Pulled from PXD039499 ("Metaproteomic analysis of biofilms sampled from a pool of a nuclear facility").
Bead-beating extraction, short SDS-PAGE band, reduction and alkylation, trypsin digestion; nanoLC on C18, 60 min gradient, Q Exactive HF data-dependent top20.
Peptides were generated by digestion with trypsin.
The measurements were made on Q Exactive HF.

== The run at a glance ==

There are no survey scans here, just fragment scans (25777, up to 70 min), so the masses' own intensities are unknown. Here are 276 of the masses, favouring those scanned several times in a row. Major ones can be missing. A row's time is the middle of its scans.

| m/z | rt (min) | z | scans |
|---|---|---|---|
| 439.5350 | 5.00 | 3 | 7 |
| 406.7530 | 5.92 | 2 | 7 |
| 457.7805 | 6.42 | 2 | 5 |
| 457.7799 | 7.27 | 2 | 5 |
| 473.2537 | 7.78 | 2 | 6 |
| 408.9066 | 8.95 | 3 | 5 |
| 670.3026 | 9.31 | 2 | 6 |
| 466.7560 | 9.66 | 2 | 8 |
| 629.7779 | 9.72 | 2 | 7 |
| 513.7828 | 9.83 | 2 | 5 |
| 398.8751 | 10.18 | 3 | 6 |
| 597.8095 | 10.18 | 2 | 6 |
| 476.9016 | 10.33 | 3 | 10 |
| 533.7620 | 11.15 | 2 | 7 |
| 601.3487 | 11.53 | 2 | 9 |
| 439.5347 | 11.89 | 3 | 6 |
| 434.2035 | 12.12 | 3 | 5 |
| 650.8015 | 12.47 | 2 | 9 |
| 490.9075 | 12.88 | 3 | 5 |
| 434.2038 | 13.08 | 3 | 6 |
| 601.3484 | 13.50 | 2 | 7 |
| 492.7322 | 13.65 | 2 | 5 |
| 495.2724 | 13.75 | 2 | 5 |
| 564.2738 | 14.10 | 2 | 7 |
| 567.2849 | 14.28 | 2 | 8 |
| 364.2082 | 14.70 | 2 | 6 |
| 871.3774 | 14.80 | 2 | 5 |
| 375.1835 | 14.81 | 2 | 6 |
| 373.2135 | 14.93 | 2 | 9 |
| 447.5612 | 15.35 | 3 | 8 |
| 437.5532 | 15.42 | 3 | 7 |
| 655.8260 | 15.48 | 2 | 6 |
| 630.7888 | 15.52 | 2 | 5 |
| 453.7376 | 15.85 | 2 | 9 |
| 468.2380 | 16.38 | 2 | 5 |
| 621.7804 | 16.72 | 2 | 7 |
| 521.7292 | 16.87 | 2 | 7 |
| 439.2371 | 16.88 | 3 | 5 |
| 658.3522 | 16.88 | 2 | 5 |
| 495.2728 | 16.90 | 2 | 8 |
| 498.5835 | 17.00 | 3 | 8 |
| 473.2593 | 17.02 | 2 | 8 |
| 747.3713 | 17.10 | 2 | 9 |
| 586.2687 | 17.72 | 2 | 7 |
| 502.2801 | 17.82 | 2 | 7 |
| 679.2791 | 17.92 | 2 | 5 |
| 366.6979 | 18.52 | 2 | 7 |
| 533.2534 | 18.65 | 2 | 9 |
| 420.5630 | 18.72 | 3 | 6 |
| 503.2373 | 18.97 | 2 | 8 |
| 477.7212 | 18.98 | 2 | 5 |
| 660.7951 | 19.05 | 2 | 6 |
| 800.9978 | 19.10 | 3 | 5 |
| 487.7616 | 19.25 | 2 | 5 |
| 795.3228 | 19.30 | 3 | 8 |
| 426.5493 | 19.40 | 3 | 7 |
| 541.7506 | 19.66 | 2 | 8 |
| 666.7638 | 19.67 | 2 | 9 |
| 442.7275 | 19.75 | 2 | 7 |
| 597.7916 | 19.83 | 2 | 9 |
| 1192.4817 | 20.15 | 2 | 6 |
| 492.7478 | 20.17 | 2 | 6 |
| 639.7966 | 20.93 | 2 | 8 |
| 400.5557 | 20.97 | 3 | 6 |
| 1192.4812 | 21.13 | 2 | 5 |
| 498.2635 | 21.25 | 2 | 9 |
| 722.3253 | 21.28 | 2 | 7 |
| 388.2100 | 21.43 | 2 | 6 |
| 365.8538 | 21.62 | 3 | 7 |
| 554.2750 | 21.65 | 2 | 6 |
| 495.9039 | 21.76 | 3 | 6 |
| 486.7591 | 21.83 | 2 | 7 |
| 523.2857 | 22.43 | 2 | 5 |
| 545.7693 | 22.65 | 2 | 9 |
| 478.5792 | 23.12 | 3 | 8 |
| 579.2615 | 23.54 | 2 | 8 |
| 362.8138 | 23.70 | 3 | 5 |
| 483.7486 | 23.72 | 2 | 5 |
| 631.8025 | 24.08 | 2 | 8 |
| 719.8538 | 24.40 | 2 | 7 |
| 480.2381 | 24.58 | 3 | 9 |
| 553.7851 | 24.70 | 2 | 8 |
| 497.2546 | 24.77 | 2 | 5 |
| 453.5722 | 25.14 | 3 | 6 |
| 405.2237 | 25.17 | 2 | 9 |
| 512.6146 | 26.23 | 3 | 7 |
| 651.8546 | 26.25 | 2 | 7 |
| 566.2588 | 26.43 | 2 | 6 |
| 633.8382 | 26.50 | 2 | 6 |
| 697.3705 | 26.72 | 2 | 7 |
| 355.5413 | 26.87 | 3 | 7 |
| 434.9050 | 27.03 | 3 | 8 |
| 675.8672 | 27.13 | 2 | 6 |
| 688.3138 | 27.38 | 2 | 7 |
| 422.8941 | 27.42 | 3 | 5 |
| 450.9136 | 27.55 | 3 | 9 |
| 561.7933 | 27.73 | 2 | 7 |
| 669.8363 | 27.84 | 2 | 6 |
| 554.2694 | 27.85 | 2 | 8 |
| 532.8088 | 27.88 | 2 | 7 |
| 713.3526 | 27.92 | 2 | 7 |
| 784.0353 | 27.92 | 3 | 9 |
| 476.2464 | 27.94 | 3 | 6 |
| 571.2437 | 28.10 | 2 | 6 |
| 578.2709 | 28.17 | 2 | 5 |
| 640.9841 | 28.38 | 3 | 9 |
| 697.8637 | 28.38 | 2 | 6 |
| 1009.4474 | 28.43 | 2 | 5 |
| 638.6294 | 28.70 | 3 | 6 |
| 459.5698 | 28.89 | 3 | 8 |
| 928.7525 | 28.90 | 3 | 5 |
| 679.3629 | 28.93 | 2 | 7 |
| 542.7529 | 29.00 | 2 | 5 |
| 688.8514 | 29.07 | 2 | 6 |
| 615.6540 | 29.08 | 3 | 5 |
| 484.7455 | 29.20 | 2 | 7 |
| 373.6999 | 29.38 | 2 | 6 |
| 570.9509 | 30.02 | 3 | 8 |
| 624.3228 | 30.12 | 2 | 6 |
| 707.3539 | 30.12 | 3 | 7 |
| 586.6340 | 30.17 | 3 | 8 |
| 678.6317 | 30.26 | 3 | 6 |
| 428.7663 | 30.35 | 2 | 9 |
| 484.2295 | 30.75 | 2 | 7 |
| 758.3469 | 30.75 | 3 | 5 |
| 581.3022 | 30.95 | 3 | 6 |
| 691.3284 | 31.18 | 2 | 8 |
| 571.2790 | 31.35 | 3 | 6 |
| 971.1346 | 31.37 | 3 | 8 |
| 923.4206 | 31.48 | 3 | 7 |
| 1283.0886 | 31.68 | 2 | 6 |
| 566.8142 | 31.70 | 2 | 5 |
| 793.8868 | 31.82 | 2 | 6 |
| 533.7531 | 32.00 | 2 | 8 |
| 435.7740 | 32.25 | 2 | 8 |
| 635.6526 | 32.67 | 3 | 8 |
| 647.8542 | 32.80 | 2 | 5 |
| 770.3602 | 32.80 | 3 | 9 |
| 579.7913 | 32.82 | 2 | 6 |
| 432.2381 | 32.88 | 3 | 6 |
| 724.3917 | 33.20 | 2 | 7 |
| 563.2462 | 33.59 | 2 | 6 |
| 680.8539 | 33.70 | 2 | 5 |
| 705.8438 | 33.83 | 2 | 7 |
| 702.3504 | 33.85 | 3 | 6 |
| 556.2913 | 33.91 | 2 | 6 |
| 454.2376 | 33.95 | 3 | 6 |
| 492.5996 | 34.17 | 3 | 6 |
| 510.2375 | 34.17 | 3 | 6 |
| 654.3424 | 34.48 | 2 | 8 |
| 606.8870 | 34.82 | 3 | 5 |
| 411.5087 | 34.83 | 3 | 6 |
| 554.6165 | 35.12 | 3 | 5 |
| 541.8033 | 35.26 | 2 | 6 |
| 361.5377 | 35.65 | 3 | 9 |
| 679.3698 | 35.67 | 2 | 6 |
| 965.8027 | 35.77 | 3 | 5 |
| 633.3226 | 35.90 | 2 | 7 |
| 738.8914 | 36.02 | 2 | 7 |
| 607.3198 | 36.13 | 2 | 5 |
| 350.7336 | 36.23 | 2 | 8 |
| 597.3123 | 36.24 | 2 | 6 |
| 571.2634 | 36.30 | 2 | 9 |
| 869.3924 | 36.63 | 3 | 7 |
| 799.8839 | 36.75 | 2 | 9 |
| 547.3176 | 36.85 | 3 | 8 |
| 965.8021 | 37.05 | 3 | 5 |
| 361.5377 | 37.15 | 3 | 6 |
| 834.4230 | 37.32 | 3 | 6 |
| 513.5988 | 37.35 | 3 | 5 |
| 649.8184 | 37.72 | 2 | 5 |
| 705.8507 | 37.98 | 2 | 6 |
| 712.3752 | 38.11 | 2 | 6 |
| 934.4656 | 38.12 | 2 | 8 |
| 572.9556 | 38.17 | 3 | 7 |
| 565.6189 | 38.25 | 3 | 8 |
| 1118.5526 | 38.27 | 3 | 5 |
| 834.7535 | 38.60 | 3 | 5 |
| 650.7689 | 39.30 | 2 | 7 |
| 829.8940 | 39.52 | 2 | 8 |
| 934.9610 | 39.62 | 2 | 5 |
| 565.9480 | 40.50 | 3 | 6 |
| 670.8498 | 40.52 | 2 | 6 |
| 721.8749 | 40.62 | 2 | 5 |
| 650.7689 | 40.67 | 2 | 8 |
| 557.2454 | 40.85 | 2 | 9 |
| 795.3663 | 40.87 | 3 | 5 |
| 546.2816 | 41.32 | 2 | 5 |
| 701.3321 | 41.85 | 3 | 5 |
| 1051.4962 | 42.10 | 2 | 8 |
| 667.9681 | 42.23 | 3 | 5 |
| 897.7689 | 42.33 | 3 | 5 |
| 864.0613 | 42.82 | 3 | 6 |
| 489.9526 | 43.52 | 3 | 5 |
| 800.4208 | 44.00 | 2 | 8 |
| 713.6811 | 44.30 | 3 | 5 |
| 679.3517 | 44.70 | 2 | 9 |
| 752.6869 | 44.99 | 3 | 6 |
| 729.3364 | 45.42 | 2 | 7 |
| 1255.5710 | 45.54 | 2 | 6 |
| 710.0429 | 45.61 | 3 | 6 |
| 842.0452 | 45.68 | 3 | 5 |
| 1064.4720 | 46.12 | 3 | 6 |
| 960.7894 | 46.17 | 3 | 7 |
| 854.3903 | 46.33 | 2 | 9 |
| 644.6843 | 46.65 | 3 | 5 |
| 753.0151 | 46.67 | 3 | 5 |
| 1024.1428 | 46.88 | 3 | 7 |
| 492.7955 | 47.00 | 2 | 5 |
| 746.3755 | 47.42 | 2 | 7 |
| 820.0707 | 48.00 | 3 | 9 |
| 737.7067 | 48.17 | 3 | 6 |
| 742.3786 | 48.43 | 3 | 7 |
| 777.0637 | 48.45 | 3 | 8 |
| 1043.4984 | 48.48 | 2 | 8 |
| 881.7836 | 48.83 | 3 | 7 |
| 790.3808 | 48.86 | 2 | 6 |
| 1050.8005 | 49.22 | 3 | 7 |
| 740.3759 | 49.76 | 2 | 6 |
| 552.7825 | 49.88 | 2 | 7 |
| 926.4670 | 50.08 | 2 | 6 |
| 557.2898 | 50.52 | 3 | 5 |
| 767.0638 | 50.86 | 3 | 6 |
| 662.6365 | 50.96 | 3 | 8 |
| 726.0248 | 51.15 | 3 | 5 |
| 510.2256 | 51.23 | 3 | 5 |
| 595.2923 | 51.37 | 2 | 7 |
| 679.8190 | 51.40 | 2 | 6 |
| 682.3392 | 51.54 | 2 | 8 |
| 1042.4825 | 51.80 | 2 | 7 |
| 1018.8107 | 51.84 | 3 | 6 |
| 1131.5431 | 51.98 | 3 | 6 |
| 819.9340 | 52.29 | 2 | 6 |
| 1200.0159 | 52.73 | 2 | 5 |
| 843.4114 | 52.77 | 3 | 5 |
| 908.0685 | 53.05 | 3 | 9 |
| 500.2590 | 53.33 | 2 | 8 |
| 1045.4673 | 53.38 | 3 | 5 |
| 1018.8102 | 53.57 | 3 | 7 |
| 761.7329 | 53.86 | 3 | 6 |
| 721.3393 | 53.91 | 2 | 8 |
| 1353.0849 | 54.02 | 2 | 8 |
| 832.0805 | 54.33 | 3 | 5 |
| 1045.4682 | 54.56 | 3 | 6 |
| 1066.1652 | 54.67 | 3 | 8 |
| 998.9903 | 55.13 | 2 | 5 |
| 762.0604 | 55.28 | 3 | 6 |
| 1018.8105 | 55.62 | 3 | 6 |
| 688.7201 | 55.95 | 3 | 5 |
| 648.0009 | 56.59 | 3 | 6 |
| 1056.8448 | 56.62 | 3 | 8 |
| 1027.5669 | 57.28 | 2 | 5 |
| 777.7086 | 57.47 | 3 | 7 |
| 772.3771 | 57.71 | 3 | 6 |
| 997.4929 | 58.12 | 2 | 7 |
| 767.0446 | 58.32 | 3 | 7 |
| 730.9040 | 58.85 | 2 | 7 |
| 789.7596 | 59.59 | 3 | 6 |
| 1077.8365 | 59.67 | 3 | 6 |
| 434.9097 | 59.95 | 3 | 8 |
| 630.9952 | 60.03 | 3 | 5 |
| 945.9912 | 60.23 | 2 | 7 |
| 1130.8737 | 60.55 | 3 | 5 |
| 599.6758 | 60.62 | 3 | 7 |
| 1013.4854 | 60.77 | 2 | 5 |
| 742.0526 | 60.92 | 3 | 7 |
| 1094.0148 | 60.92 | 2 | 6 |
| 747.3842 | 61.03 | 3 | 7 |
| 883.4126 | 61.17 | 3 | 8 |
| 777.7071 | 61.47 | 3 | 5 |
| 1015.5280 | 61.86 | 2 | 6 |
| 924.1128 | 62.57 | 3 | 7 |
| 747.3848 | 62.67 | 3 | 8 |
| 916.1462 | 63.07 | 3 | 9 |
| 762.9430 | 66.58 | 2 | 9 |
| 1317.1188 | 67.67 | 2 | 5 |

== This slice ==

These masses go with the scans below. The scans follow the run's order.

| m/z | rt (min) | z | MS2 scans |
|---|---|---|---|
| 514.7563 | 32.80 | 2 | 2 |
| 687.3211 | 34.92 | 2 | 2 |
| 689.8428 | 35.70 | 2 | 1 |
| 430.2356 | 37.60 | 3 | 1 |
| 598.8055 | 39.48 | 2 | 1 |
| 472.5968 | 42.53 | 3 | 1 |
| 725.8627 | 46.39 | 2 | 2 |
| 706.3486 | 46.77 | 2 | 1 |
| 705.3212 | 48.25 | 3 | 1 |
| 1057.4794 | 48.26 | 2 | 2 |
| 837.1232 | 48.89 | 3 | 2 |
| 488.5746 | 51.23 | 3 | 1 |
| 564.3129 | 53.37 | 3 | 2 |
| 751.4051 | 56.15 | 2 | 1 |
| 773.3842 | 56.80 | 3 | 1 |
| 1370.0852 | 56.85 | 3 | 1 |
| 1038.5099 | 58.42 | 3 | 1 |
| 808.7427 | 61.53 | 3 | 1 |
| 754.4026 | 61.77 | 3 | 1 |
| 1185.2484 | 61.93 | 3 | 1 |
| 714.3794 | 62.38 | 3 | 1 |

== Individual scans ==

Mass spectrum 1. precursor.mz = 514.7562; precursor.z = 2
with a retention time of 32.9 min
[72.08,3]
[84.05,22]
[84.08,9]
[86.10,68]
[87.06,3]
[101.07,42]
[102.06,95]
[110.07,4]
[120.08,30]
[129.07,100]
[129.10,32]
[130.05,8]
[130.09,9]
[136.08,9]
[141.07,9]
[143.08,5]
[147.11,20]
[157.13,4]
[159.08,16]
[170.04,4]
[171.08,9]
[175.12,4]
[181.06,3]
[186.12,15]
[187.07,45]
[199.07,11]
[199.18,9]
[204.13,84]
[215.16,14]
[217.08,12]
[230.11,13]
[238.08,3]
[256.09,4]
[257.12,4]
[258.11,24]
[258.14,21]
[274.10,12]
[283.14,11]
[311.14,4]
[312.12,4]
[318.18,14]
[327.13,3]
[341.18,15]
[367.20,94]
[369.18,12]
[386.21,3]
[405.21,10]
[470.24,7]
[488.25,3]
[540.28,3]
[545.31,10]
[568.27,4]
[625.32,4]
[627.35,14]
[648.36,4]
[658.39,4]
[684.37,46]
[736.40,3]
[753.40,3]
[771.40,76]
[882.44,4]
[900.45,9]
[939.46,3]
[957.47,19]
Peak assignments:
m/z 129.07: b2
m/z 102.06: E immonium
m/z 367.20: y3
m/z 204.13: y2
m/z 771.40: y7
m/z 86.10: L/I immonium
m/z 684.37: y6
m/z 187.07: int. GE
m/z 101.07: a2
m/z 129.10: y1-H2O
m/z 120.08: F immonium
m/z 258.11: b3
m/z 84.05: E-H2O immonium
m/z 147.11: y1
m/z 957.47: y9
m/z 159.08: int. GE-CO
m/z 186.12: y2-H2O
m/z 627.35: y5
m/z 318.18: int. GLF
m/z 230.11: a3
m/z 274.10: int. GES
m/z 217.08: int. ES
m/z 199.07: int. ES-H2O
m/z 283.14: int. FY-CO
m/z 405.21: int. SGLF
m/z 84.08: K-NH3 immonium
m/z 130.09: y1-NH3
m/z 136.08: Y immonium
m/z 900.45: y8
m/z 470.24: y9-H2O^2
m/z 882.44: y8-H2O
m/z 256.09: int. GES-H2O
m/z 311.14: int. FY
m/z 939.46: y9-H2O
m/z 327.13: b4-H2O
m/z 386.21: y7^2
Best candidate: AGESGLFYGK
Assignment confidence: 0.99

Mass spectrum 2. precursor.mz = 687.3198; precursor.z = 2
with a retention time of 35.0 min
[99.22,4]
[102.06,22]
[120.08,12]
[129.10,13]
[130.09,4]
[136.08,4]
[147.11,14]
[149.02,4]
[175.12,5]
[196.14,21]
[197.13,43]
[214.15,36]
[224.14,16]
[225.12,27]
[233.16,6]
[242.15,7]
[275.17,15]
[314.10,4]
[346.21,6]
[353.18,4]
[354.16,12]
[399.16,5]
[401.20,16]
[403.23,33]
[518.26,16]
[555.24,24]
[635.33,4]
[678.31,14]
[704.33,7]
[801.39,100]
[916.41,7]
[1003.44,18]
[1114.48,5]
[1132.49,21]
Peak assignments:
m/z 801.39: y8
m/z 214.15: a2
m/z 403.23: y5
m/z 225.12: b2-NH3
m/z 555.24: b5-H2O
m/z 102.06: E immonium
m/z 1132.49: y11
m/z 1003.44: y10
m/z 401.20: y8^2
m/z 224.14: b2-H2O
m/z 518.26: y6
m/z 275.17: y3
m/z 678.31: precursor-H2O^2
m/z 147.11: y1
m/z 129.10: y1-H2O
m/z 354.16: b3-NH3
m/z 242.15: b2
m/z 704.33: y7
m/z 916.41: y9
m/z 346.21: y4
m/z 399.16: int. DPW
m/z 1114.48: y11-H2O
m/z 353.18: b3-H2O
m/z 130.09: y1-NH3
Best candidate: QLESDPWDGAGAK
Assignment confidence: 0.99

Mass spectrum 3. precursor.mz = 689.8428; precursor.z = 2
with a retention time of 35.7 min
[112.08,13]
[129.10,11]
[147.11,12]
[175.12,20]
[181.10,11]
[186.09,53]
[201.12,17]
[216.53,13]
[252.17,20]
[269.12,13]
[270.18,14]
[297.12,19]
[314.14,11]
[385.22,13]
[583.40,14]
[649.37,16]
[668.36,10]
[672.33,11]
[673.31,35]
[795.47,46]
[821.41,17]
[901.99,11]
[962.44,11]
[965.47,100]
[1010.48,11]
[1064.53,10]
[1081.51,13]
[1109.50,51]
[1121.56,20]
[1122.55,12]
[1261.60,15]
Peak assignments:
m/z 965.47: y9
m/z 186.09: b2
m/z 175.12: y1
m/z 1121.56: y11
m/z 297.12: b4-NH3
m/z 821.41: y7
m/z 649.37: y5
m/z 385.22: y3-H2O
m/z 314.14: b4
m/z 1064.53: y10
Best candidate: ANAGVGSGDFVEVR via the M+1 peak
Assignment confidence: 0.99

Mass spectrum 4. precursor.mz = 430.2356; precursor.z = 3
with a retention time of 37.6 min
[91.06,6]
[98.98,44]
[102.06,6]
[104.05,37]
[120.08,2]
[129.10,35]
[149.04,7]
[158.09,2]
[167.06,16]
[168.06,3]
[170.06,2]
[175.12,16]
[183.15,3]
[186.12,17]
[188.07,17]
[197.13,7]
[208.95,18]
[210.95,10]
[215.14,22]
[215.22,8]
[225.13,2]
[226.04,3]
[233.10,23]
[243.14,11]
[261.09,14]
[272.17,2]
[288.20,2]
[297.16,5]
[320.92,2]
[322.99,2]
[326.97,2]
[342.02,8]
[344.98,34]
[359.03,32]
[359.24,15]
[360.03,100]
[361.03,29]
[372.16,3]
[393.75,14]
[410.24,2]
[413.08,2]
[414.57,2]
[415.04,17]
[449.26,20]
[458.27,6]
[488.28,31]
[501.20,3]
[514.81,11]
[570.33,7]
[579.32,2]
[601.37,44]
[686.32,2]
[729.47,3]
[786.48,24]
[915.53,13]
Peak assignments:
m/z 601.37: y5
m/z 104.05: M immonium
m/z 488.28: y4
m/z 786.48: y7
m/z 233.10: a2
m/z 449.26: y8-H2O^2
m/z 175.12: y1
m/z 359.24: y3
m/z 393.75: y7^2
m/z 261.09: b2
m/z 915.53: y8
m/z 514.81: y9^2
m/z 570.33: y10-H2O^2
m/z 102.06: E immonium
m/z 458.27: y8^2
m/z 729.47: y6
m/z 579.32: y10^2
m/z 288.20: y2
m/z 158.09: y1-NH3
Best candidate: MELEGKLEALR
Assignment confidence: 0.99

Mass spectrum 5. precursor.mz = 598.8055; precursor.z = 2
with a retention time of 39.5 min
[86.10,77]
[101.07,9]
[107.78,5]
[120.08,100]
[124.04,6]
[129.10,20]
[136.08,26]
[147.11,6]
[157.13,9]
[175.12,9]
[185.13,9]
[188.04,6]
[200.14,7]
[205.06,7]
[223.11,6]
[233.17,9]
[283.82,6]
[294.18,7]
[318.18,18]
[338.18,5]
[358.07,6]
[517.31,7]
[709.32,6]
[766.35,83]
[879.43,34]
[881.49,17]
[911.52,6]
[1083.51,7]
Peak assignments:
m/z 120.08: F immonium
m/z 766.35: y6
m/z 86.10: L/I immonium
m/z 879.43: y7
m/z 136.08: Y immonium
m/z 318.18: b3
m/z 175.12: y1
m/z 101.07: Q immonium
m/z 1083.51: y9
m/z 709.32: y5
m/z 338.18: y2
Best candidate: LGFIGNEQYR
Assignment confidence: 0.99

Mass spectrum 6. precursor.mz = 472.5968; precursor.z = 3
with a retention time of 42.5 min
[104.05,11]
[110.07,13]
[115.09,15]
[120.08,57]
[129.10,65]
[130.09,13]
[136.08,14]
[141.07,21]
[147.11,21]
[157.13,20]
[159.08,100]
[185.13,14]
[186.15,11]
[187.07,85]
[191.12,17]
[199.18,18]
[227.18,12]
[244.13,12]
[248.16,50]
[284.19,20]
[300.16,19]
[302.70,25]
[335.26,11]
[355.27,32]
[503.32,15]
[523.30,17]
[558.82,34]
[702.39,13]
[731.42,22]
Peak assignments:
m/z 159.08: a2
m/z 187.07: b2
m/z 129.10: y1-H2O
m/z 248.16: y2
m/z 558.82: y11^2
m/z 731.42: y7
m/z 147.11: y1
m/z 157.13: int. AL-CO
m/z 300.16: b3
m/z 523.30: y10^2
m/z 503.32: y5
m/z 185.13: int. AL
m/z 130.09: y1-NH3
m/z 244.13: int. DK
Best candidate: DALAADKDLAALTK
Assignment confidence: 0.99

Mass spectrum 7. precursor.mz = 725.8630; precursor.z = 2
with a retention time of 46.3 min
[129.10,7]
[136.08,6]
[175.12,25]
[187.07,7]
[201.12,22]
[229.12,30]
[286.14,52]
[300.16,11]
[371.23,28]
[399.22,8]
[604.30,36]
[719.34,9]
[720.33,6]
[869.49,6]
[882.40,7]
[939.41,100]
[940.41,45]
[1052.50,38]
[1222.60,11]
Peak assignments:
m/z 939.41: y8
m/z 286.14: b3
m/z 1052.50: y9
m/z 604.30: y5
m/z 229.12: b2
m/z 371.23: a4
m/z 175.12: y1
m/z 201.12: a2
m/z 300.16: int. EGL
m/z 1222.60: y11
m/z 719.34: y6
m/z 399.22: b4
m/z 882.40: y7
m/z 187.07: int. EG
m/z 136.08: Y immonium
Best candidate: VEGLIGYDSLNDR
Assignment confidence: 0.99

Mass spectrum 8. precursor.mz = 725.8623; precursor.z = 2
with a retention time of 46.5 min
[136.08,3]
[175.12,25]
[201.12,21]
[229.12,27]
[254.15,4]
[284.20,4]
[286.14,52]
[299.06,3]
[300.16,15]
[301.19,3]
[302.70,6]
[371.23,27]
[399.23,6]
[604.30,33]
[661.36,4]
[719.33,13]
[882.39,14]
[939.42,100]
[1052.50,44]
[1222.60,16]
The same precursor as scan 7 and at about the same time. The peaks in common include that scan's b4, y1, y5, y6, y7, y8, y9 and y11.
Peak assignments:
m/z 939.42: y8
m/z 286.14: b3
m/z 1052.50: y9
m/z 604.30: y5
m/z 229.12: b2
m/z 371.23: a4
m/z 175.12: y1
m/z 201.12: a2
m/z 1222.60: y11
m/z 300.16: int. EGL
m/z 882.39: y7
m/z 719.33: y6
m/z 399.23: b4
m/z 284.20: int. GLI
m/z 136.08: Y immonium
Best candidate: VEGLIGYDSLNDR
Assignment confidence: 0.99

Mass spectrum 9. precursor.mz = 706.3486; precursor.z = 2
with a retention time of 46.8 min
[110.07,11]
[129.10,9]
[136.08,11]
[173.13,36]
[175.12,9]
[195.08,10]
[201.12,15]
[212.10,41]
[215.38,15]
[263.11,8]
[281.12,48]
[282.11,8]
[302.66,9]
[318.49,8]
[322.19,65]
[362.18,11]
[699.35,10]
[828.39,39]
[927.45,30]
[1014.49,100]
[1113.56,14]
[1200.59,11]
Peak assignments:
m/z 1014.49: y8
m/z 322.19: y2
m/z 281.12: b3-H2O
m/z 212.10: b2
m/z 828.39: y6
m/z 1113.56: y9
m/z 136.08: Y immonium
m/z 1200.59: y10
m/z 699.35: y5
m/z 195.08: b2-NH3
m/z 175.12: y1
m/z 282.11: b3-NH3
Best candidate: NPSVSVEVYDFR
Assignment confidence: 0.99

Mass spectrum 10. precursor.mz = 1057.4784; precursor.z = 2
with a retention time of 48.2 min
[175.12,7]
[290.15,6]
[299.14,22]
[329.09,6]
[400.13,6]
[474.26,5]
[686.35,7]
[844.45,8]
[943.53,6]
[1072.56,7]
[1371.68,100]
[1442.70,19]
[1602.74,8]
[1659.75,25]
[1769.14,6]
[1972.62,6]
Peak assignments:
m/z 1371.68: y12
m/z 1659.75: y15
m/z 299.14: a2
m/z 1442.70: y13
m/z 844.45: y7
m/z 1602.74: y14
m/z 1072.56: y9
m/z 175.12: y1
m/z 686.35: y12^2
m/z 943.53: y8
m/z 290.15: y2
m/z 474.26: y4
Best candidate: YYQGC(cam)APSDEVEQLAIDR
Assignment confidence: 0.99

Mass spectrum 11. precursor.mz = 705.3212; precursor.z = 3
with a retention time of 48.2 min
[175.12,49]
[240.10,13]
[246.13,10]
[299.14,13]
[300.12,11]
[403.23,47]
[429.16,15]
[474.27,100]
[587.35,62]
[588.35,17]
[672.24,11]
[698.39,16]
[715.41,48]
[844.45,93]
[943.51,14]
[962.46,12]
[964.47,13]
The same neutral mass as scan 10, at another charge and at about the same time. The peaks in common include scan 10's y1, y4, y7 and y8.
Peak assignments:
m/z 474.27: y4
m/z 844.45: y7
m/z 587.35: y5
m/z 175.12: y1
m/z 715.41: y6
m/z 403.23: y3
m/z 429.16: int. PSDE
m/z 943.51: y8
m/z 299.14: a2
m/z 672.24: b5
m/z 300.12: int. PSD
Best candidate: YYQGC(cam)APSDEVEQLAIDR
Assignment confidence: 0.90

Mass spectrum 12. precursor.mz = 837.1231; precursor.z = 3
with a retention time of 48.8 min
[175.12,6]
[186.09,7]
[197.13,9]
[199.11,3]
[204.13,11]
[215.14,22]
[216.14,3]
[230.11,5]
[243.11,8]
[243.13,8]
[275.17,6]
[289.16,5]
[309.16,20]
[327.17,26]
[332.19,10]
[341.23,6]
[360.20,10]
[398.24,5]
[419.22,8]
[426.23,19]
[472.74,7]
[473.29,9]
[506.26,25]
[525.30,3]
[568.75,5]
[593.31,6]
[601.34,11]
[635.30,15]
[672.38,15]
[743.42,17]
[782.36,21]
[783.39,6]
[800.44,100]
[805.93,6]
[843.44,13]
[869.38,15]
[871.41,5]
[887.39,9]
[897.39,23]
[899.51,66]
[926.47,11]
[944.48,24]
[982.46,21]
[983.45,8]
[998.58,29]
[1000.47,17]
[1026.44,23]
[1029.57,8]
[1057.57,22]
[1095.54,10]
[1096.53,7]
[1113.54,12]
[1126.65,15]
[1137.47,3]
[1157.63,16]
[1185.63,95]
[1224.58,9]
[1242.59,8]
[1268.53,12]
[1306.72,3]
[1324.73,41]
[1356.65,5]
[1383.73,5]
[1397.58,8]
Peak assignments:
m/z 800.44: y8
m/z 1185.63: b10
m/z 899.51: y9
m/z 1324.73: y13
m/z 998.58: y10
m/z 327.17: int. QPT
m/z 944.48: b8
m/z 215.14: int. TL
m/z 1057.57: b9
m/z 309.16: int. QPT-H2O
m/z 426.23: int. PTQV
m/z 743.42: y7
m/z 1157.63: a10
m/z 672.38: y6
m/z 1126.65: y11
m/z 843.44: b7
m/z 926.47: b8-H2O
m/z 601.34: y5
m/z 360.20: y3
m/z 197.13: int. TL-H2O
m/z 1029.57: a9
m/z 472.74: b8^2
m/z 186.09: int. AN
m/z 341.23: b3
m/z 175.12: y1
m/z 805.93: b14^2
m/z 593.31: b10^2
m/z 230.11: int. TQ
m/z 289.16: y2
m/z 1383.73: b12
m/z 525.30: int. PTQVV
m/z 199.11: int. PT
m/z 1306.72: y13-H2O
Best candidate: IARPEFETLQPTQVVGAAQIANR
Assignment confidence: 0.99
Looks chimeric with: EIETYHNLLEGGQEDFESSGAGK [z=3] - y2 204.13, b2 243.13, y3 275.17, y4 332.19, y5 419.22, y6 506.26, y7 635.30, y8 782.36, b7 887.39, y9 897.39, y10 1026.44, b12 1356.65, y14 1397.58

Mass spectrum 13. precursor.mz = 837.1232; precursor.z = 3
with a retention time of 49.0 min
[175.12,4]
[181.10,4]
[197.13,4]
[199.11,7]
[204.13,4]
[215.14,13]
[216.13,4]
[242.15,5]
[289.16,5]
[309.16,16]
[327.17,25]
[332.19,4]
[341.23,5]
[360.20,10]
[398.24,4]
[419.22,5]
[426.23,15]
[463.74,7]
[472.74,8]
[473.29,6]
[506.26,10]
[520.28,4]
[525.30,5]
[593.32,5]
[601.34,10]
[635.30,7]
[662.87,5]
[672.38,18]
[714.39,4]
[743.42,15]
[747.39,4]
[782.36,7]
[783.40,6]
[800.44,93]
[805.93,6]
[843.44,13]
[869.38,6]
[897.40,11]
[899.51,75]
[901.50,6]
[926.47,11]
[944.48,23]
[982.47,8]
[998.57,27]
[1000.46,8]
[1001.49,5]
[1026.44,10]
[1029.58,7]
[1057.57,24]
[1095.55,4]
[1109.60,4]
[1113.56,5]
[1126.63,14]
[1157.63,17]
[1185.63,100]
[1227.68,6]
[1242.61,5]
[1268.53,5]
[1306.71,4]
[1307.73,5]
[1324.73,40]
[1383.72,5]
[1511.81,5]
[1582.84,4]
The same precursor as scan 12 and at about the same time. Shared peaks include that scan's y5, y6, y7, y8, y9, y10, y11 and y13.
Peak assignments:
m/z 1185.63: b10
m/z 800.44: y8
m/z 899.51: y9
m/z 1324.73: y13
m/z 998.57: y10
m/z 327.17: int. QPT
m/z 1057.57: b9
m/z 944.48: b8
m/z 672.38: y6
m/z 1157.63: a10
m/z 309.16: int. QPT-H2O
m/z 743.42: y7
m/z 426.23: int. PTQV
m/z 1126.63: y11
m/z 215.14: int. TL
m/z 843.44: b7
m/z 926.47: b8-H2O
m/z 601.34: y5
m/z 360.20: y3
m/z 472.74: b8^2
m/z 463.74: b8-H2O^2
m/z 199.11: int. PT
m/z 1029.58: a9
m/z 783.40: y8-NH3
m/z 1227.68: y12
m/z 805.93: b14^2
m/z 593.32: b10^2
m/z 525.30: int. PTQVV
m/z 289.16: y2
m/z 341.23: b3
m/z 1383.72: b12
m/z 242.15: int. LQ
m/z 662.87: y13^2
m/z 181.10: int. PT-H2O
m/z 175.12: y1
m/z 520.28: b9-H2O^2
m/z 714.39: b6
m/z 1306.71: y13-H2O
m/z 747.39: b13-H2O^2
m/z 1109.60: y11-NH3
m/z 197.13: int. TL-H2O
Best candidate: IARPEFETLQPTQVVGAAQIANR
Assignment confidence: 0.99
Looks chimeric with: EIETYHNLLEGGQEDFESSGAGK [z=3] - y2 204.13, y4 332.19, y5 419.22, y6 506.26, y7 635.30, y9 897.40, y10 1026.44, b9 1113.56

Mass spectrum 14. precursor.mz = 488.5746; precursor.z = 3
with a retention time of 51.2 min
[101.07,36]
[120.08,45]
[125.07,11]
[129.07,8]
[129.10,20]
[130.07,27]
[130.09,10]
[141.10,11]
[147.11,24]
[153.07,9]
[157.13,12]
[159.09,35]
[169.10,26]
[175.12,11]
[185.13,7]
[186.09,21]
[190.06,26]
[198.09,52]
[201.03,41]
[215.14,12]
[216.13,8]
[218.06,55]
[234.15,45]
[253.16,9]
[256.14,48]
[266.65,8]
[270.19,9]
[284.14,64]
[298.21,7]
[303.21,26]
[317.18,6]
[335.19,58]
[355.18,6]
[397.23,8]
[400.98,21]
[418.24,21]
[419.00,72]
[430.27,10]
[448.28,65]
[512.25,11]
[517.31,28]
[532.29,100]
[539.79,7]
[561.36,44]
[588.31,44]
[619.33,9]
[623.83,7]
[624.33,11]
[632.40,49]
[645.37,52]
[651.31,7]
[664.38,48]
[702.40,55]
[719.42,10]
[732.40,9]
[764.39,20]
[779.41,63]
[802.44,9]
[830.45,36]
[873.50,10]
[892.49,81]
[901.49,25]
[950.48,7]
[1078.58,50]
Peak assignments:
m/z 892.49: y7
m/z 779.41: y6
m/z 218.06: b2
m/z 1078.58: y8
m/z 664.38: y5
m/z 120.08: F immonium
m/z 588.31: y9^2
m/z 159.09: W immonium
m/z 517.31: y4
m/z 303.21: y2
m/z 190.06: a2
m/z 147.11: y1
m/z 418.24: y3
m/z 129.10: y1-H2O
m/z 624.33: y10^2 iso1
m/z 130.09: y1-NH3
m/z 623.83: y10^2
m/z 539.79: y8^2
m/z 355.18: int. APW
Best candidate: GC(cam)APWLDFVDRK
Assignment confidence: 0.99
Looks chimeric with: IRFDLGQAILTSK [z=3] - y2 234.15, b2 270.19, y3 335.19, y4 448.28, b4 532.29, y5 561.36, y6 632.40, b5 645.37, b6 702.40, b7 830.45, b8 901.49

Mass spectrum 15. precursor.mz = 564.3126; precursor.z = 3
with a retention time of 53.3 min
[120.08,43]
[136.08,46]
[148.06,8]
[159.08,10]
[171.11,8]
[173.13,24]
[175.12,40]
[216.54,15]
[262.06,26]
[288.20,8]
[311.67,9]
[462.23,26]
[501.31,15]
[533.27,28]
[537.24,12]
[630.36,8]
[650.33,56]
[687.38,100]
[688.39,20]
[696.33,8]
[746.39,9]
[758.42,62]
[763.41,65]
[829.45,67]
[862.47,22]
Peak assignments:
m/z 687.38: y6
m/z 829.45: y8
m/z 763.41: b7
m/z 758.42: y7
m/z 650.33: b6
m/z 175.12: y1
m/z 862.47: b8
m/z 501.31: y4
m/z 537.24: b5
m/z 746.39: b7-NH3
m/z 288.20: y2
m/z 171.11: int. GL
m/z 630.36: y5
Best candidate: DNHGLLLVAAGENVIR
Assignment confidence: 0.99

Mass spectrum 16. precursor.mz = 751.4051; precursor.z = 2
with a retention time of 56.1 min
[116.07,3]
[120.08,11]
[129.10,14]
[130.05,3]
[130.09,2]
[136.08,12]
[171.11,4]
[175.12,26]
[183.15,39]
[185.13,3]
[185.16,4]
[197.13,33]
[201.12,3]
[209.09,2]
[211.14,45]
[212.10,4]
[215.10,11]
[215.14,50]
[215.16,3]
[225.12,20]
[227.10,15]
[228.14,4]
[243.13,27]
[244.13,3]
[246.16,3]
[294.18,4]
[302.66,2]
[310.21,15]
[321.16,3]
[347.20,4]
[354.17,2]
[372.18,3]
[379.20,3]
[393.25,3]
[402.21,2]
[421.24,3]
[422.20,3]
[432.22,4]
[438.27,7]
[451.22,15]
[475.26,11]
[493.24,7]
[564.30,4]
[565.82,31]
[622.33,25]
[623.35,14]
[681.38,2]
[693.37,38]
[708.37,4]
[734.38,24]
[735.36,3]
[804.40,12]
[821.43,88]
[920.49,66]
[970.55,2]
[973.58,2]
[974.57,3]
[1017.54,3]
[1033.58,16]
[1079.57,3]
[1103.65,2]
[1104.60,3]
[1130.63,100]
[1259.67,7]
Peak assignments:
m/z 1130.63: y10
m/z 821.43: y7
m/z 920.49: y8
m/z 215.14: a2
m/z 211.14: int. PL
m/z 183.15: int. PL-CO
m/z 693.37: y6
m/z 565.82: y10^2
m/z 243.13: b2
m/z 175.12: y1
m/z 622.33: y5
m/z 225.12: b2-H2O
m/z 1033.58: y9
m/z 227.10: int. EP
m/z 451.22: b4-H2O
m/z 310.21: int. PLV
m/z 804.40: y7-NH3
m/z 475.26: y4
m/z 120.08: F immonium
m/z 1259.67: y11
m/z 438.27: int. PLVQ
m/z 347.20: y3
m/z 228.14: int. VQ
m/z 564.30: b5-H2O
m/z 372.18: b3
m/z 246.16: y2
m/z 402.21: y7-H2O^2
m/z 354.17: b3-H2O
m/z 209.09: int. EP-H2O
m/z 681.38: b6
Best candidate: ELEPLVQAFQTAR
Assignment confidence: 0.99

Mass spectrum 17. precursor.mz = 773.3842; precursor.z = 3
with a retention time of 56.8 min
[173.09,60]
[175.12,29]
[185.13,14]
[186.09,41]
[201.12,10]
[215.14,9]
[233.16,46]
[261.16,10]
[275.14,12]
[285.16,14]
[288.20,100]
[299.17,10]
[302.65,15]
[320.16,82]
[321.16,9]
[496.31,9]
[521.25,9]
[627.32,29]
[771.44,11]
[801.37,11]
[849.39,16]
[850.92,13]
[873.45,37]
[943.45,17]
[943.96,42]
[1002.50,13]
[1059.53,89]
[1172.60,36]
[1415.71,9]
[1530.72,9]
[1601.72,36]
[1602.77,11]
Peak assignments:
m/z 288.20: y2
m/z 1059.53: y9
m/z 320.16: b3
m/z 173.09: b2
m/z 233.16: int. FI-CO
m/z 186.09: int. GQ
m/z 873.45: y7
m/z 1172.60: y10
m/z 627.32: y5
m/z 175.12: y1
m/z 943.45: y17^2
m/z 285.16: int. GQV
m/z 1002.50: y8
m/z 850.92: y15^2
m/z 261.16: int. FI
m/z 299.17: int. IGQ
m/z 1415.71: y12
m/z 1530.72: y13
m/z 521.25: y9-H2O^2
Best candidate: TAFIGQVADDQLGEVFSHDIR
Assignment confidence: 0.99

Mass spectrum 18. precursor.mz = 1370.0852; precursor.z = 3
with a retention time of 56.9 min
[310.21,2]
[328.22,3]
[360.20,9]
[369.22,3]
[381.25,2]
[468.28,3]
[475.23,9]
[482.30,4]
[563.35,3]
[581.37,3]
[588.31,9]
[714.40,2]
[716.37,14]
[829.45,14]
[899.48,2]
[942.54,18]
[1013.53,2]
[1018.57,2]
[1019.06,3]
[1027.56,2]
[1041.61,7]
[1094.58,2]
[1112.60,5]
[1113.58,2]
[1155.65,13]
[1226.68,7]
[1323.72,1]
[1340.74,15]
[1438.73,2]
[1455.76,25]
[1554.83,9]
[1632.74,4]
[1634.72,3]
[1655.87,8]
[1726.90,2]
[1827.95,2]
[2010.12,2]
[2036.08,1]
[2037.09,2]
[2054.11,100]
Peak assignments: no assignments
Best candidate: unassigned

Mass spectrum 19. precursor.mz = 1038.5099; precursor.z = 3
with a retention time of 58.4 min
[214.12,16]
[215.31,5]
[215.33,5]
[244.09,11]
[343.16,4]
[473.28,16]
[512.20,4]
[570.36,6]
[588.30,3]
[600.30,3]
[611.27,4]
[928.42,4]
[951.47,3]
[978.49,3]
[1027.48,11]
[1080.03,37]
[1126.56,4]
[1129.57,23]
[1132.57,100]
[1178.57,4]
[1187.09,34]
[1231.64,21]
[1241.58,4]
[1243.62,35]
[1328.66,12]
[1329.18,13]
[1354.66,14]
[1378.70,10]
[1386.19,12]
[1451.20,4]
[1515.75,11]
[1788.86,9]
Peak assignments:
m/z 1132.57: y10
m/z 1080.03: y20^2
m/z 1243.62: y23^2
m/z 1187.09: y22^2
m/z 1129.57: y21^2
m/z 1231.64: y11
m/z 473.28: y4
m/z 214.12: b2
m/z 1328.66: y25^2
m/z 1386.19: y26^2
m/z 1515.75: y13
m/z 244.09: int. NE
m/z 1378.70: y12
m/z 1788.86: y16
m/z 343.16: b3
m/z 1178.57: y22-NH3^2
m/z 611.27: b6-NH3
m/z 951.47: y17^2
m/z 978.49: y8
m/z 588.30: y5
Best candidate: VNEDGLLDVGAEISADHFVPGQYVDIQGR
Assignment confidence: 0.99

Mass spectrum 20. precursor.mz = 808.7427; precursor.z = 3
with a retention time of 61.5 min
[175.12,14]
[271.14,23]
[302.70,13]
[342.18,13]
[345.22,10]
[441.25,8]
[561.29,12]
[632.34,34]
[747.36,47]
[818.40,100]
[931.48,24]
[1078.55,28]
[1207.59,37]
Peak assignments:
m/z 818.40: b8
m/z 747.36: y7
m/z 1207.59: y11
m/z 632.34: y6
m/z 1078.55: y10
m/z 931.48: y9
m/z 271.14: b3
m/z 175.12: y1
m/z 342.18: b4
m/z 561.29: y5
m/z 345.22: y3
m/z 441.25: b5
Best candidate: AAQAVDYVGAGTIEFIADASEGLR
Assignment confidence: 0.99

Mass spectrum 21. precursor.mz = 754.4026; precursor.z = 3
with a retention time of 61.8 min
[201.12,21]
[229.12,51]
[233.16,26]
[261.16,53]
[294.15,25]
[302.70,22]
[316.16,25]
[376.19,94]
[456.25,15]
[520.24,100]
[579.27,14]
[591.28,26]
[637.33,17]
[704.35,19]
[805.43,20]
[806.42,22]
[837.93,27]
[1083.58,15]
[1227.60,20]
Peak assignments:
m/z 520.24: y4
m/z 376.19: b3
m/z 261.16: int. FL
m/z 229.12: b2
m/z 233.16: int. FL-CO
m/z 591.28: y5
m/z 294.15: y2
m/z 201.12: a2
m/z 1227.60: y11
m/z 456.25: y4-CH4SO
Best candidate: LDFLVFSVIADSHILAPEM(ox)K
Assignment confidence: 0.90

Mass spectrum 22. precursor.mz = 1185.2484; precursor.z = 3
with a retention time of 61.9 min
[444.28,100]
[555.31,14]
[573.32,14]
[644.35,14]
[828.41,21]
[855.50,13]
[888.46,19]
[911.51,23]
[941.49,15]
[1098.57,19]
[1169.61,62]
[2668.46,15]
Peak assignments:
m/z 444.28: y4
m/z 1169.61: y12
m/z 911.51: y9
m/z 828.41: b9
m/z 941.49: b10
m/z 555.31: y5-H2O
m/z 644.35: y6
m/z 573.32: y5
Best candidate: AGLTADLDAIGFNLVGYGC(cam)TTC(cam)IGNSGPLAEPISK via the M+1 peak
Assignment confidence: 0.45
Not ruled out: AGLTADLDAIGFN(deam)LVGYGC(cam)TTC(cam)IGNSGPLAEPISK (prob. 0.15)
Either deamidation, or the instrument picked a heavier isotope.

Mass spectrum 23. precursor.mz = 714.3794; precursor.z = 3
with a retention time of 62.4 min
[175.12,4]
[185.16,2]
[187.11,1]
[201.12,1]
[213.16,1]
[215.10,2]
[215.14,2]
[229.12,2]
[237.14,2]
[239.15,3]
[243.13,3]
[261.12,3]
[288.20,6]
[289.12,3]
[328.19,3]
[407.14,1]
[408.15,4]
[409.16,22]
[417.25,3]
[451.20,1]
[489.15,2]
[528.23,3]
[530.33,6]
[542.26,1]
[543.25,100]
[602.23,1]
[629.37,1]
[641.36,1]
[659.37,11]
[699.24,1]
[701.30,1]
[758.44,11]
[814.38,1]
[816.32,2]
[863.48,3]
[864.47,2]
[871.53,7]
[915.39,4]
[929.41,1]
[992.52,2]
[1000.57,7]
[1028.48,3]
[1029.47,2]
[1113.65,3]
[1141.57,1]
Peak assignments:
m/z 659.37: y5
m/z 758.44: y6
m/z 871.53: y7
m/z 1000.57: y8
m/z 530.33: y4
m/z 288.20: y2
m/z 915.39: b8
m/z 175.12: y1
m/z 328.19: b3
m/z 417.25: y3
m/z 1113.65: y9
m/z 1028.48: b9
m/z 215.10: b2
m/z 489.15: int. DDEE
m/z 641.36: y5-H2O
m/z 1141.57: b10
m/z 187.11: a2
Best candidate: VDLVDDEEILELVELEIR
Assignment confidence: 0.99

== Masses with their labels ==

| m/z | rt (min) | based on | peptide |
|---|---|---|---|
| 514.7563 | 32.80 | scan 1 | AGESGLFYGK |
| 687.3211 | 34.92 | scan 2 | QLESDPWDGAGAK |
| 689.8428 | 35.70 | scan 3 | ANAGVGSGDFVEVR via the M+1 peak |
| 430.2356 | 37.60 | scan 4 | MELEGKLEALR |
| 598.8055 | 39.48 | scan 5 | LGFIGNEQYR |
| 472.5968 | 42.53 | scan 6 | DALAADKDLAALTK |
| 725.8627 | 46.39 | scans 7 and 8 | VEGLIGYDSLNDR |
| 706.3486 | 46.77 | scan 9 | NPSVSVEVYDFR |
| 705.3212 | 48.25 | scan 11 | YYQGC(cam)APSDEVEQLAIDR |
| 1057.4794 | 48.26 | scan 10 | YYQGC(cam)APSDEVEQLAIDR |
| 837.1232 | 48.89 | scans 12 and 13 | IARPEFETLQPTQVVGAAQIANR |
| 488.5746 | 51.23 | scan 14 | GC(cam)APWLDFVDRK |
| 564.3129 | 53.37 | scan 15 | DNHGLLLVAAGENVIR |
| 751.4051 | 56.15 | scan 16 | ELEPLVQAFQTAR |
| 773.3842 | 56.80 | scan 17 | TAFIGQVADDQLGEVFSHDIR |
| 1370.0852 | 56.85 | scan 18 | not assigned |
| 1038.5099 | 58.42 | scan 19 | VNEDGLLDVGAEISADHFVPGQYVDIQGR |
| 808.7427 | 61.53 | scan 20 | AAQAVDYVGAGTIEFIADASEGLR |
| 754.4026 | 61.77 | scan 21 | LDFLVFSVIADSHILAPEM(ox)K |
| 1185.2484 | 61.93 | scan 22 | AGLTADLDAIGFNLVGYGC(cam)TTC(cam)IGNSGPLAEPISK via the M+1 peak (only a guess) |
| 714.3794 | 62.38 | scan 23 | VDLVDDEEILELVELEIR |